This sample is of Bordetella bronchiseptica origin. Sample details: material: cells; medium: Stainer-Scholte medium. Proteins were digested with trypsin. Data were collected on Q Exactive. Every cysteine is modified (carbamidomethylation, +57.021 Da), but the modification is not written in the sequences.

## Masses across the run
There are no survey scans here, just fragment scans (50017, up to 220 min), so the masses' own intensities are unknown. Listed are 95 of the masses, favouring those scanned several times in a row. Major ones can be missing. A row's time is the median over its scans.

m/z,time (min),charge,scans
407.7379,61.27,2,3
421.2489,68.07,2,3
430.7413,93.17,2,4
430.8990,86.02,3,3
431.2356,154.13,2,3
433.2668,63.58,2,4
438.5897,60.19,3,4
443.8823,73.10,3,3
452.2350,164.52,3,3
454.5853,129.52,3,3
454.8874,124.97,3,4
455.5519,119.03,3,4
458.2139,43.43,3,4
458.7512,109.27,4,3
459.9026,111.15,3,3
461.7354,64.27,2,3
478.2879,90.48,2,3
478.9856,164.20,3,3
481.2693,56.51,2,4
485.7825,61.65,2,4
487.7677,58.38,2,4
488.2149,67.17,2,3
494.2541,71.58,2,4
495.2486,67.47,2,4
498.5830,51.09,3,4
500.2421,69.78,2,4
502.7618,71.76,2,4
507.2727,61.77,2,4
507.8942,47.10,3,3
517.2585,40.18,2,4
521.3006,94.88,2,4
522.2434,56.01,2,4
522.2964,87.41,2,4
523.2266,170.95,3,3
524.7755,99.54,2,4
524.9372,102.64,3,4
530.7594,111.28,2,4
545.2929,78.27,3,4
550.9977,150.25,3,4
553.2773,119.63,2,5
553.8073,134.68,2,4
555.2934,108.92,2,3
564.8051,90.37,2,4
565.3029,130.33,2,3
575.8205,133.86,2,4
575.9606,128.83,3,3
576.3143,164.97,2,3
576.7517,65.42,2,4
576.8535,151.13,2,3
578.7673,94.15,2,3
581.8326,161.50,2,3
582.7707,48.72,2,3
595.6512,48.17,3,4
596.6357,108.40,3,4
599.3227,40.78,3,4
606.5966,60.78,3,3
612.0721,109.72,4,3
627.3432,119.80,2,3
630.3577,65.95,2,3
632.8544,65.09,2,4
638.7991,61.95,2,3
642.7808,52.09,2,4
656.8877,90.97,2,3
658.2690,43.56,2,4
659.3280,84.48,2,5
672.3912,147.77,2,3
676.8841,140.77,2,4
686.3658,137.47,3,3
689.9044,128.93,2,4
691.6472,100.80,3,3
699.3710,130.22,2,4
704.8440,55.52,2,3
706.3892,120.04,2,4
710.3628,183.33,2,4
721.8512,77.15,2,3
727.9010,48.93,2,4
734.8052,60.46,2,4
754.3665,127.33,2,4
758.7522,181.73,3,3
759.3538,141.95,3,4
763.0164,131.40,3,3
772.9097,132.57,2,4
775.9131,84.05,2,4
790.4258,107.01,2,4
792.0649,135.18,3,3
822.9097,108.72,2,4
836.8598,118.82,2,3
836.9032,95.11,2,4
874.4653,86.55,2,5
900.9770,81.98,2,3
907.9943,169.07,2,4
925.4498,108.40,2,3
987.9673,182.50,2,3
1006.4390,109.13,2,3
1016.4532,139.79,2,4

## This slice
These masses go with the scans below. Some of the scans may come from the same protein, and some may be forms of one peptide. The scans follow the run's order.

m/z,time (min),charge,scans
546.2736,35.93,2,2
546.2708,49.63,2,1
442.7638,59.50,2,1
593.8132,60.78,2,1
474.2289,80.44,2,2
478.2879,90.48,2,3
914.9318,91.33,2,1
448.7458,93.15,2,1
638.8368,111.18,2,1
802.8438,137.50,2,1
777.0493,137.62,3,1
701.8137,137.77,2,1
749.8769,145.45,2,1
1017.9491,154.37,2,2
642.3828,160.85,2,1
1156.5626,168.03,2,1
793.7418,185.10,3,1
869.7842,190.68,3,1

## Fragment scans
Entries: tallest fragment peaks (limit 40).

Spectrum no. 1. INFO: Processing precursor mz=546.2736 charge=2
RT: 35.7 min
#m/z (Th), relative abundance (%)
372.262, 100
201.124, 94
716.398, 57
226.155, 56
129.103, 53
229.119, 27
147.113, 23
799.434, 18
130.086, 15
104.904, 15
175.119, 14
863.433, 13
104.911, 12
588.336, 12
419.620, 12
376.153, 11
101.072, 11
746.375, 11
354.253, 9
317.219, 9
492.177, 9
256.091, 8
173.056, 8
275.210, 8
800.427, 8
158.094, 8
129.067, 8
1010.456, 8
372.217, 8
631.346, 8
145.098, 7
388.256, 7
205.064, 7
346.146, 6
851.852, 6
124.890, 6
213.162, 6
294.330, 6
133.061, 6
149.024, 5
Peaks accounted for: 147.113 -> y1 +K | 275.210 -> y2 +K | 372.262 -> y3 +P | 588.336 -> y5 +TD | 716.398 -> y7 +GA | 863.433 -> y8 +M(+15.99) | 229.119 -> b2 +DL | 376.153 -> b3 +M(+15.99) | 129.103 -> y1-H2O | 130.086 -> y1-NH3 | 354.253 -> y3-H2O | 799.434 -> y8-CH4SO | 201.124 -> a2 | 101.072 -> int. GA-CO | 129.067 -> int. GA | 205.064 -> int. M(+15.99)G | 226.155 -> int. PK
Proposed peptide: DLM(+15.99)GATDPKK (99%)

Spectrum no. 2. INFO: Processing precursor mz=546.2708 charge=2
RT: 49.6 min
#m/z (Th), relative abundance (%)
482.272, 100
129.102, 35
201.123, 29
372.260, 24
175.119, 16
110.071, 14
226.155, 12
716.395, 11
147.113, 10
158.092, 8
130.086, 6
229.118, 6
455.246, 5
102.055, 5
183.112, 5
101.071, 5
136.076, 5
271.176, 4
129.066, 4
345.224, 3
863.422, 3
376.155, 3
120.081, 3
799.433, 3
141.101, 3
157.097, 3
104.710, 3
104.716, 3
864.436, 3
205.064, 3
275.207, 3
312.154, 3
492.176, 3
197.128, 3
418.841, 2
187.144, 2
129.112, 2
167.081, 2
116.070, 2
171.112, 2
Same precursor as scan 1, but 14 min later. Recurring here: that scan's b2, b3, y1, y2, y3, y7 and y8.
Peaks accounted for: 147.113 -> y1 +K | 275.207 -> y2 +K | 372.260 -> y3 +P | 716.395 -> y7 | 863.422 -> y8 +M(+15.99) | 229.118 -> b2 +DL | 376.155 -> b3 +M(+15.99) | 129.102 -> y1-H2O | 130.086 -> y1-NH3 | 799.433 -> y8-CH4SO | 312.154 -> b3-CH4SO | 201.123 -> a2
Proposed peptide: DLM(+15.99)GATDPKK (99%)

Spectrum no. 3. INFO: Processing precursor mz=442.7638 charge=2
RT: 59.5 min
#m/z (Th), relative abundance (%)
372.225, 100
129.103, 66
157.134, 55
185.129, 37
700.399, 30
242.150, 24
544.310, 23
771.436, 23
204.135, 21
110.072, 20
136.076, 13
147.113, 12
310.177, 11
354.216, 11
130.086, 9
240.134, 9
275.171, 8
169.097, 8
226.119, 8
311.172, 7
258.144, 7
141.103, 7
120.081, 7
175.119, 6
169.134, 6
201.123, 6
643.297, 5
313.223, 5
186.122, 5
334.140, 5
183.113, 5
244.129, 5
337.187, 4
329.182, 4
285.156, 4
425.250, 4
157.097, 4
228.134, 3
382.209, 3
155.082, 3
Peaks accounted for: none
Proposed peptide: no peptide assigned

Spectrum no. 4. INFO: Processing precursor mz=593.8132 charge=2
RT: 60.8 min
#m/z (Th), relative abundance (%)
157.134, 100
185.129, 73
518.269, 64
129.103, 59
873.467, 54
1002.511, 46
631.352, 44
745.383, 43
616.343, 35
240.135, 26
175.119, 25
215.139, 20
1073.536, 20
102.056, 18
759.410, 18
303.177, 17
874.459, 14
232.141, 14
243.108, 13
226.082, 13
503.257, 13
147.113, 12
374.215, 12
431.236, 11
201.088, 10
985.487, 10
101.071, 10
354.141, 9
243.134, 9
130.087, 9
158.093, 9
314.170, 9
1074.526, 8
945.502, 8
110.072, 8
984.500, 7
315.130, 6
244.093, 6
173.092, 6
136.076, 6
Peaks accounted for: 175.119 -> y1 +R | 232.141 -> y2 +G | 303.177 -> y3 +A | 431.236 -> y4 +Q | 518.269 -> y5 +S | 631.352 -> y6 +L | 759.410 -> y7 +Q | 1073.536 -> y10 +AEN | 185.129 -> b2 +IA | 314.170 -> b3 +E | 158.093 -> y1-NH3 | 157.134 -> a2 | 173.092 -> int. AE-CO | 201.088 -> int. AE | 226.082 -> int. EN-H2O | 243.108 -> int. NQ | 244.093 -> int. EN | 315.130 -> int. AEN | 101.071 -> imm. Q | 102.056 -> imm. E
Proposed peptide: IAENQLSQAGR (99%)
Another precursor seems to contribute: ALEKELEQAR [z=2] - 374.215 -> y3 | 503.257 -> y4 | 616.343 -> y5 | 745.383 -> y6

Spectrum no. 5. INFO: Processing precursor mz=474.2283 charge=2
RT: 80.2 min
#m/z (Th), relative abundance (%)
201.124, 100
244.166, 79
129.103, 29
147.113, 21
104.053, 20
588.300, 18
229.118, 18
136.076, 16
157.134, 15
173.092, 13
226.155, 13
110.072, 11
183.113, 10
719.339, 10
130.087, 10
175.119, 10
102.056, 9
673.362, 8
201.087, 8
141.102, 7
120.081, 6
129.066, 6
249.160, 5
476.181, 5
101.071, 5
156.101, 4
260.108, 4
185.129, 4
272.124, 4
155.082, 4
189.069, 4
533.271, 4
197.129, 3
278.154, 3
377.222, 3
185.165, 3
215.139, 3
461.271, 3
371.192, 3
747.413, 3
Relative to scan 2, the neutral mass is about 144.09 Da lighter. Shared peaks include that scan's b2 and y1. Shifted by that mass: that scan's y8 to 719.339 (y7 here).
Peaks accounted for: 147.113 -> y1 +K | 244.166 -> y2 +P | 588.300 -> y6 | 719.339 -> y7 +M | 229.118 -> b2 +DL | 129.103 -> y1-H2O | 130.087 -> y1-NH3 | 226.155 -> y2-H2O | 201.124 -> a2 | 101.071 -> int. GA-CO | 129.066 -> int. GA | 155.082 -> int. AT-H2O | 173.092 -> int. AT | 189.069 -> int. MG | 260.108 -> int. MGA | 104.053 -> imm. M
Proposed peptide: DLMGATDPK (99%)

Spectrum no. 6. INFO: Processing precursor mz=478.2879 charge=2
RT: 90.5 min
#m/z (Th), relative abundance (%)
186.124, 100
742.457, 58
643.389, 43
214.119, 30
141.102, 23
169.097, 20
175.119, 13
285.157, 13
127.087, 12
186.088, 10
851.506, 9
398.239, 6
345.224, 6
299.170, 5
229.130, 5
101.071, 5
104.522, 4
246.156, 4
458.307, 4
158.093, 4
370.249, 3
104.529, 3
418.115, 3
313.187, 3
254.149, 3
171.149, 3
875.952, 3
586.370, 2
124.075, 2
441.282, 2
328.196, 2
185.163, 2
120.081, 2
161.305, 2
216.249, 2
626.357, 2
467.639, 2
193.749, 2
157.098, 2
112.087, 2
Peaks accounted for: 175.119 -> y1 +R | 246.156 -> y2 +A | 345.224 -> y3 +V | 458.307 -> y4 +I | 586.370 -> y5 +Q | 643.389 -> y6 +G | 742.457 -> y7 +V | 214.119 -> b2 +NV | 313.187 -> b3 +V | 158.093 -> y1-NH3 | 229.130 -> y2-NH3 | 328.196 -> y3-NH3 | 441.282 -> y4-NH3 | 626.357 -> y6-NH3 | 186.124 -> a2 | 157.098 -> int. VG | 186.088 -> int. GQ | 285.157 -> int. VGQ | 299.170 -> int. GQI | 398.239 -> int. VGQI | 101.071 -> imm. Q | 112.087 -> imm. R-NH3
Proposed peptide: NVVGQIVAR (99%)

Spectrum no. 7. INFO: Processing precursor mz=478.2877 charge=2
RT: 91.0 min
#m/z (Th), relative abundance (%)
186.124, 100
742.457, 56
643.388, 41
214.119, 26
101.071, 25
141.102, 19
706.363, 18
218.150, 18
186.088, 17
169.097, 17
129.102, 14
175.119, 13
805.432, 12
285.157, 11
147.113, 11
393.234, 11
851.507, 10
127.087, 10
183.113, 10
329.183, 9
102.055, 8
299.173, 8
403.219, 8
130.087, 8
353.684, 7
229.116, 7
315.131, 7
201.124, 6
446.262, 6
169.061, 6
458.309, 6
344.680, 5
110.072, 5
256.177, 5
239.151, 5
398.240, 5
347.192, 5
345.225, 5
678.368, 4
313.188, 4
The same precursor as scan 6. Shared peaks include that scan's b2, b3, y1, y3, y4, y6 and y7.
Peaks accounted for: 175.119 -> y1 +R | 345.225 -> y3 +VA | 458.309 -> y4 +I | 643.388 -> y6 +GQ | 742.457 -> y7 +V | 214.119 -> b2 +NV | 313.188 -> b3 +V | 186.124 -> a2 | 186.088 -> int. GQ | 285.157 -> int. VGQ | 299.173 -> int. GQI | 398.240 -> int. VGQI | 101.071 -> imm. Q
Proposed peptide: NVVGQIVAR (99%)
Another precursor seems to contribute: VRHPSEVLQVGQEVEAK [z=4] - 147.113 -> y1 | 218.150 -> y2 | 256.177 -> b2 | 347.192 -> y3 | 393.234 -> b3 | 446.262 -> y4 | 706.363 -> b6 | 805.432 -> b7

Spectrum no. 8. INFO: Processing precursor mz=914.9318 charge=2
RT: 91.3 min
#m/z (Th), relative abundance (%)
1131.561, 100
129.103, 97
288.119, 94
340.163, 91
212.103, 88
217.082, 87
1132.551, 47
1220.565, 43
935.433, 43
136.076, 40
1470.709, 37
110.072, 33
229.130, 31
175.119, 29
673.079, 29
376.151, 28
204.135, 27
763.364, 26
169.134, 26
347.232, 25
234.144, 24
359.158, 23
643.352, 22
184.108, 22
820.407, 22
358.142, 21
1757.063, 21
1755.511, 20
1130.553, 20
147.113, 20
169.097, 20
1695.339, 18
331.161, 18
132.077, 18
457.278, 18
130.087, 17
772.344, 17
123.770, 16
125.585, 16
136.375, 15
Peaks accounted for: none
Proposed peptide: unidentified

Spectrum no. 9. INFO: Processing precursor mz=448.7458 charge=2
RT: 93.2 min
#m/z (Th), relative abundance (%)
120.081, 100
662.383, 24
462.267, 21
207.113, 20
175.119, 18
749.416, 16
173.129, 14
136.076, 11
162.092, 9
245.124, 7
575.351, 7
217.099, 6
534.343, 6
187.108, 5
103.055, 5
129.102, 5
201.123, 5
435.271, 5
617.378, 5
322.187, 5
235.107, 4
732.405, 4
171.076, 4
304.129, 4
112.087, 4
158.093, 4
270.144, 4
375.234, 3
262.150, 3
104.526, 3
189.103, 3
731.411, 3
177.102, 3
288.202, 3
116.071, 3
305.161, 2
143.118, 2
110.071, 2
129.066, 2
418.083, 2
Peaks accounted for: 175.119 -> y1 +R | 262.150 -> y2 +S | 375.234 -> y3 +I | 462.267 -> y4 +S | 575.351 -> y5 +I | 662.383 -> y6 +S | 749.416 -> y7 +S | 235.107 -> b2 +FS | 158.093 -> y1-NH3 | 245.124 -> y2-NH3 | 731.411 -> y7-H2O | 217.099 -> b2-H2O | 304.129 -> b3-H2O | 207.113 -> a2 | 173.129 -> int. SI-CO | 201.123 -> int. SI | 112.087 -> imm. R-NH3 | 120.081 -> imm. F
Proposed peptide: FSSISISR (99%)

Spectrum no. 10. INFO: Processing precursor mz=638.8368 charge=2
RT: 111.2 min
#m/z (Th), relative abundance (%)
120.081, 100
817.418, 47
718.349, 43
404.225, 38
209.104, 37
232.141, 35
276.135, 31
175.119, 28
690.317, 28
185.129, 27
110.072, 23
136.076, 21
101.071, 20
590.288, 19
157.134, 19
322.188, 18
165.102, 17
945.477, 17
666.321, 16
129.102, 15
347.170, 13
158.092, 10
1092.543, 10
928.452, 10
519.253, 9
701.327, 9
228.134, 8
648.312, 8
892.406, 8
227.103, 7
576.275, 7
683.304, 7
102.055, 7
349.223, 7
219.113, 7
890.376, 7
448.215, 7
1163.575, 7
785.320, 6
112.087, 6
Peaks accounted for: 175.119 -> y1 +R | 404.225 -> y4 +GAT | 519.253 -> y5 +D | 590.288 -> y6 +A | 718.349 -> y7 +Q | 817.418 -> y8 +V | 945.477 -> y9 +Q | 1092.543 -> y10 +F | 1163.575 -> y11 +A | 185.129 -> b2 +IA | 158.092 -> y1-NH3 | 701.327 -> y7-NH3 | 928.452 -> y9-NH3 | 157.134 -> a2 | 219.113 -> int. AF | 228.134 -> int. QV | 276.135 -> int. FQ | 347.170 -> int. AFQ | 101.071 -> imm. Q | 112.087 -> imm. R-NH3 | 120.081 -> imm. F
Proposed peptide: IAFQVQADGATR (99%)

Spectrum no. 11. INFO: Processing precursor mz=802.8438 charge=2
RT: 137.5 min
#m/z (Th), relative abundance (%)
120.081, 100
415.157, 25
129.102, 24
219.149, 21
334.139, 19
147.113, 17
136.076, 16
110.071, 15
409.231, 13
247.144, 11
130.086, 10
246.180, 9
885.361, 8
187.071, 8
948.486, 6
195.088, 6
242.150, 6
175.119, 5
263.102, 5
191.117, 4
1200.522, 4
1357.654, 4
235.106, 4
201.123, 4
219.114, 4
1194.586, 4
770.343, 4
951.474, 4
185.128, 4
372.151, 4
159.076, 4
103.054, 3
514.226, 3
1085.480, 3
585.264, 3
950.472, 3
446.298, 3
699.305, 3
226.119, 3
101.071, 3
Peaks accounted for: 415.157 -> y4 | 514.226 -> y5 +V | 585.264 -> y6 +A | 699.305 -> y7 +N | 770.343 -> y8 +A | 1085.480 -> y11 +SID | 1200.522 -> y12 +D | 187.071 -> b2 +AD | 334.139 -> b3 +F | 159.076 -> a2 | 191.117 -> int. FA-CO | 195.088 -> int. HG | 201.123 -> int. SI | 219.114 -> int. FA | 235.106 -> int. DF-CO | 263.102 -> int. DF | 372.151 -> int. DANA | 110.071 -> imm. H | 120.081 -> imm. F
Proposed peptide: ADFADSIDANAVHGSD (99%)

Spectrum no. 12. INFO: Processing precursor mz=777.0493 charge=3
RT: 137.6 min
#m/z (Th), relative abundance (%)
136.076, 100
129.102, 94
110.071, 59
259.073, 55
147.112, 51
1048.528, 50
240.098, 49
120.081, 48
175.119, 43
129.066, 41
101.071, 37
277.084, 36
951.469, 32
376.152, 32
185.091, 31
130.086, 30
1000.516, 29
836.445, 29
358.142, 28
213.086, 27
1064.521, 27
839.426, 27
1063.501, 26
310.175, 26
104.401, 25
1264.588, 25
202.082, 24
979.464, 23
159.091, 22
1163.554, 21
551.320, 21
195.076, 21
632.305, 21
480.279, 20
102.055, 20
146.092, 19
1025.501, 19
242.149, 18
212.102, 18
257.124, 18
Peaks accounted for: 147.112 -> y1 +K | 310.175 -> y2 +Y | 480.279 -> y4 +GL | 551.320 -> y5 +A | 836.445 -> y8 +GEV | 951.469 -> y9 +D | 1048.528 -> y10 +P | 1163.554 -> y11 +D | 257.124 -> b2 +QQ | 129.102 -> y1-H2O | 130.086 -> y1-NH3 | 240.098 -> b2-NH3 | 979.464 -> b10-NH3 | 1264.588 -> b13-NH3 | 632.305 -> b13-H2O++ | 101.071 -> a1 | 129.066 -> int. AG | 185.091 -> int. PS | 213.086 -> int. DP | 242.149 -> int. AGL | 102.055 -> imm. E | 136.076 -> imm. Y
Proposed peptide: QQADGGRPSVVADPDGEVAGLYK (90%)

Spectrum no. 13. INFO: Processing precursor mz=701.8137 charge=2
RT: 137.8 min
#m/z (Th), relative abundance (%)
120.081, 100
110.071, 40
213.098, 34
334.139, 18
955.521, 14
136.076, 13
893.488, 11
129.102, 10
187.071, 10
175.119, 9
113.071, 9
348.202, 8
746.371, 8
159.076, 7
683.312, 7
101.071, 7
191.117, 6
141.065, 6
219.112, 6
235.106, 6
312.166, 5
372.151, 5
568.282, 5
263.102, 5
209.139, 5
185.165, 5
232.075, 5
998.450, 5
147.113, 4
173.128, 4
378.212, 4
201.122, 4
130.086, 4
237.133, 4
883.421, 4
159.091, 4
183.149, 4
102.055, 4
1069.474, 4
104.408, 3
Relative to scan 11, the neutral mass is about 202.06 Da lighter. The peaks in common include scan 11's b2 and b3. Moved by the same mass: scan 11's y4 to 213.098 (y2 here), y5 to 312.166 (y3 here), y8 to 568.282 (y6 here), y11 to 883.421 (y9 here), y12 to 998.450 (y10 here).
Peaks accounted for: 213.098 -> y2 +HG | 312.166 -> y3 +V | 568.282 -> y6 +ANA | 683.312 -> y7 +D | 883.421 -> y9 +SI | 998.450 -> y10 +D | 1069.474 -> y11 +A | 187.071 -> b2 +AD | 334.139 -> b3 +F | 159.076 -> a2 | 173.128 -> int. SI-CO | 191.117 -> int. FA-CO | 201.122 -> int. SI | 209.139 -> int. VH-CO | 219.112 -> int. FA | 235.106 -> int. DF-CO | 237.133 -> int. VH | 263.102 -> int. DF | 372.151 -> int. DANA | 110.071 -> imm. H | 120.081 -> imm. F
Proposed peptide: ADFADSIDANAVHG (99%)

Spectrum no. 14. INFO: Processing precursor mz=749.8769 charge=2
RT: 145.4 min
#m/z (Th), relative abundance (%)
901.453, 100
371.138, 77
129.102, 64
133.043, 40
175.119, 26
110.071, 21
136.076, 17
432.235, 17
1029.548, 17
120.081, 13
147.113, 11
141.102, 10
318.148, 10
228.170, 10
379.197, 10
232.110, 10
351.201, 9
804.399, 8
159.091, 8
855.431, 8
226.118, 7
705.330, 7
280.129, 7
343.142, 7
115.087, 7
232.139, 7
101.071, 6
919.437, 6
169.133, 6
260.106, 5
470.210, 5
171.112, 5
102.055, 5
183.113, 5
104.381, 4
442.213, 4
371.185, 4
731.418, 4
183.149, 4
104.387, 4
Peaks accounted for: 175.119 -> y1 +R | 432.235 -> y3 +AW | 705.330 -> y6 +ASD | 804.399 -> y7 +V | 901.453 -> y8 +P | 1029.548 -> y9 +K | 371.138 -> b3 +(-17.03)-QVC | 470.210 -> b4 +V | 183.113 -> a2 | 343.142 -> a3 | 442.213 -> a4 | 171.112 -> int. VA | 228.170 -> int. VK | 232.110 -> int. VC-CO | 260.106 -> int. VC | 101.071 -> imm. Q | 133.043 -> imm. C(cam) | 159.091 -> imm. W
Proposed peptide: (-17.03)-QVCVKPVASDAWR (99%)

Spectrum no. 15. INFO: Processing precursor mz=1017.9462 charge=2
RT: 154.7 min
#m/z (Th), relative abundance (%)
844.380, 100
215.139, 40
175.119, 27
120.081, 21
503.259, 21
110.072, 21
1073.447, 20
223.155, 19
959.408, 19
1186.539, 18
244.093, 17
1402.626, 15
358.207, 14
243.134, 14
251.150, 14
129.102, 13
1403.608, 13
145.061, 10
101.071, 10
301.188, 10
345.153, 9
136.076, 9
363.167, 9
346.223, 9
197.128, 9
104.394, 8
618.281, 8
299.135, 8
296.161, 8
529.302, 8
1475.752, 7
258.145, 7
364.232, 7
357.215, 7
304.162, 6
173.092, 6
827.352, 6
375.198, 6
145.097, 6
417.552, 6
Peaks accounted for: none
Proposed peptide: no peptide assigned

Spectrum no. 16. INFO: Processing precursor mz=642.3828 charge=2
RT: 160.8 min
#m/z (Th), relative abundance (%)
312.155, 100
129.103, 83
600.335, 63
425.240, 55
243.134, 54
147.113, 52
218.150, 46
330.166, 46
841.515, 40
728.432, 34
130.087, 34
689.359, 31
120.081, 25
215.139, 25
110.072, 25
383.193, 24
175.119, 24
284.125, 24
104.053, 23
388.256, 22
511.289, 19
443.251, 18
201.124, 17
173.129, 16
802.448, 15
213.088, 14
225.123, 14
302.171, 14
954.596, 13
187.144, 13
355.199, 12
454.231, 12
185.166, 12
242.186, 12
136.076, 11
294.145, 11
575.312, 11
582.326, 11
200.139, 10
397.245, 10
Peaks accounted for: 147.113 -> y1 +K | 218.150 -> y2 +A | 388.256 -> y4 +AV | 600.335 -> y6 +PD | 728.432 -> y7 +K | 841.515 -> y8 +I | 954.596 -> y9 +I | 243.134 -> b2 +(+27.99)-TL | 330.166 -> b3 +S | 443.251 -> b4 +I | 129.103 -> y1-H2O | 130.087 -> y1-NH3 | 200.139 -> y2-H2O | 201.124 -> y2-NH3 | 582.326 -> y6-H2O | 225.123 -> b2-H2O | 312.155 -> b3-H2O | 425.240 -> b4-H2O | 215.139 -> a2 | 302.171 -> a3 | 213.088 -> int. PD | 242.186 -> int. IK | 284.125 -> int. PDA | 383.193 -> int. PDAV | 454.231 -> int. PDAVA
Proposed peptide: (+27.99)-TLSIIKPDAVAK (90%)

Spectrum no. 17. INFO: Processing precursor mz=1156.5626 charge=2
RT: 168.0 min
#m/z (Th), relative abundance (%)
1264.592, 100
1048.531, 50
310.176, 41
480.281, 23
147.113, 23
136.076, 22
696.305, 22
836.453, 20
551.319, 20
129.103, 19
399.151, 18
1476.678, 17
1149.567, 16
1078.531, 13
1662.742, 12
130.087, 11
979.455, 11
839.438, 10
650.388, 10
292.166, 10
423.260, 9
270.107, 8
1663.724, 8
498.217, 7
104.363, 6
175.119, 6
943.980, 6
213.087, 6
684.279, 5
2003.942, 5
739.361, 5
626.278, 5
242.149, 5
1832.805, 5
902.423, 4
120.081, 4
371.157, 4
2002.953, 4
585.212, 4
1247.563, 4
Relative to scan 12, this peptide measures about 17.02 Da lighter. Recurring here: that scan's y1, y2, y4, y5, y8 and y10.
Peaks accounted for: 147.113 -> y1 +K | 310.176 -> y2 +Y | 423.260 -> y3 +L | 480.281 -> y4 +G | 551.319 -> y5 +A | 650.388 -> y6 +V | 836.453 -> y8 +GE | 1048.531 -> y10 +PD | 943.980 -> y19++ | 696.305 -> b7 | 979.455 -> b10 +PSV | 1078.531 -> b11 +V | 1149.567 -> b12 +A | 1264.592 -> b13 +D | 1476.678 -> b15 +PD | 1662.742 -> b17 +GE | 2002.953 -> b21 | 129.103 -> y1-H2O | 130.087 -> y1-NH3 | 292.166 -> y2-H2O | 1247.563 -> b13-NH3 | 213.087 -> int. DP | 242.149 -> int. AGL | 270.107 -> int. PDG | 399.151 -> int. ADPD | 498.217 -> int. PDGEV | 136.076 -> imm. Y | 2003.942 -> b21 isotope
Proposed peptide: (-17.03)-QQADGGRPSVVADPDGEVAGLYK (99%)

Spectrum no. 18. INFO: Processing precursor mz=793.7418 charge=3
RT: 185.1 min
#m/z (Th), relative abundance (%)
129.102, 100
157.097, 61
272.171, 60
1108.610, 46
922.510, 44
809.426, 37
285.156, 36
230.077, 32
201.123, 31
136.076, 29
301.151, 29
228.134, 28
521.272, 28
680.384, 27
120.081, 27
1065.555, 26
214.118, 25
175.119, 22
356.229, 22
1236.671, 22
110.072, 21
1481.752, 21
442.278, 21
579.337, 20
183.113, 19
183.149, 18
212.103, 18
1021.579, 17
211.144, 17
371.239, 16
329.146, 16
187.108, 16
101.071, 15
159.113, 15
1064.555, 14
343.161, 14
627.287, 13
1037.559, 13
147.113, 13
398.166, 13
Peaks accounted for: 175.119 -> y1 +R | 272.171 -> y2 +P | 371.239 -> y3 +V | 442.278 -> y4 +A | 579.337 -> y5 +H | 680.384 -> y6 +T | 809.426 -> y7 +E | 922.510 -> y8 +I | 1021.579 -> y9 +V | 1108.610 -> y10 +S | 1236.671 -> y11 +Q | 1481.752 -> y13 +NM | 157.097 -> b2 +GV | 228.134 -> b3 +A | 285.156 -> b4 +G | 129.102 -> a2 | 159.113 -> int. VS-CO | 187.108 -> int. VS | 214.118 -> int. NV | 230.077 -> int. DN | 301.151 -> int. NVS | 329.146 -> int. VDN | 343.161 -> int. AGVD | 101.071 -> imm. Q | 110.072 -> imm. H
Proposed peptide: GVAGVDNVSVNMQSVIETHAVPR (99%)

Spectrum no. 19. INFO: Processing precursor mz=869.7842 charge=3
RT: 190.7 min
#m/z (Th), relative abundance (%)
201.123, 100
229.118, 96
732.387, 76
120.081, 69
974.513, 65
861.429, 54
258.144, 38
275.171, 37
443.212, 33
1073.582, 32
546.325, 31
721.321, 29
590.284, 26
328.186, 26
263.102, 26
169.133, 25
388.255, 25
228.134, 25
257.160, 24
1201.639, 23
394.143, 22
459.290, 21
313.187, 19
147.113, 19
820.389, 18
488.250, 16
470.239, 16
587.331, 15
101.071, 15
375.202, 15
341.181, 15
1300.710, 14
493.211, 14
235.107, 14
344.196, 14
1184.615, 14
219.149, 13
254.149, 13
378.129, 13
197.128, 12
Peaks accounted for: 147.113 -> y1 +K | 275.171 -> y2 +Q | 388.255 -> y3 +I | 459.290 -> y4 +A | 546.325 -> y5 +S | 732.387 -> y7 +GE | 861.429 -> y8 +E | 974.513 -> y9 +L | 1073.582 -> y10 +V | 1201.639 -> y11 +Q | 1300.710 -> y12 +V | 229.118 -> b2 +DL | 328.186 -> b3 +V | 443.212 -> b4 +D | 590.284 -> b5 +F | 721.321 -> b6 +M | 820.389 -> b7 +V | 257.160 -> y2-H2O | 258.144 -> y2-NH3 | 1184.615 -> y11-NH3 | 201.123 -> a2 | 169.133 -> int. PV-CO | 197.128 -> int. PV | 228.134 -> int. VQ | 235.107 -> int. DF-CO | 254.149 -> int. GPV | 263.102 -> int. DF | 313.187 -> int. AIQ | 341.181 -> int. VSGP | 344.196 -> int. PVF | 375.202 -> int. FVQ | 394.143 -> int. DFM | 493.211 -> int. VDFM | 101.071 -> imm. Q | 120.081 -> imm. F
Proposed peptide: DLVDFMVSGPVFVQVLEGESAIQK (99%)

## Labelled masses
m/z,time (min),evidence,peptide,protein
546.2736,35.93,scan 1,DLM(+15.99)GATDPKK,ndk
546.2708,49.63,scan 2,DLM(+15.99)GATDPKK,ndk
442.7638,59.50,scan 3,unlabelled,-
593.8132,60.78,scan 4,IAENQLSQAGR,PF11010 family protein (A0ABR4RC50)
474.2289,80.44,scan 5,DLMGATDPK,ndk
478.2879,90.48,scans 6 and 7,NVVGQIVAR,ndk
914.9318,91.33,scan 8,unlabelled,-
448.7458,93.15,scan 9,FSSISISR,Iron-sulfur cluster carrier protein (A0ABR4RD07)
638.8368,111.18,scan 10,IAFQVQADGATR,PF11010 family protein (A0ABR4RC50)
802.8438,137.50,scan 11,ADFADSIDANAVHGSD,ndk
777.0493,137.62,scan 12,QQADGGRPSVVADPDGEVAGLYK,Iron-sulfur cluster carrier protein (A0ABR4RD07)
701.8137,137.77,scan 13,ADFADSIDANAVHG,ndk
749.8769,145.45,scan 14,(-17.03)-QVCVKPVASDAWR,PF11010 family protein (A0ABR4RC50)
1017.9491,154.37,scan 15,unlabelled,-
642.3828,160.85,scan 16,(+27.99)-TLSIIKPDAVAK,ndk
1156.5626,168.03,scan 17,(-17.03)-QQADGGRPSVVADPDGEVAGLYK,Iron-sulfur cluster carrier protein (A0ABR4RD07)
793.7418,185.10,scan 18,GVAGVDNVSVNMQSVIETHAVPR,Iron-sulfur cluster carrier protein (A0ABR4RD07)
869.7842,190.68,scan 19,DLVDFMVSGPVFVQVLEGESAIQK,ndk

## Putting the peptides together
- Scans 1, 2, 5, 6, 7, 11, 13, 16 and 19: 7 peptides of Nucleoside diphosphate kinase (ndk, Q7WHM7). These scans cover residues 6-26, 62-85, 88-97 and 105-120 of its 141 residues.
- Scans 4, 10 and 14: 3 peptides of PF11010 family protein (L490_2817, A0ABR4RC50). These scans cover residues 14-25, 71-81 and 127-139 of its 239 residues.
- Scans 9, 12, 17 and 18: 3 peptides of Iron-sulfur cluster carrier protein (L490_1921, A0ABR4RD07). These scans cover residues 66-88, 310-332 and 353-360 of its 365 residues.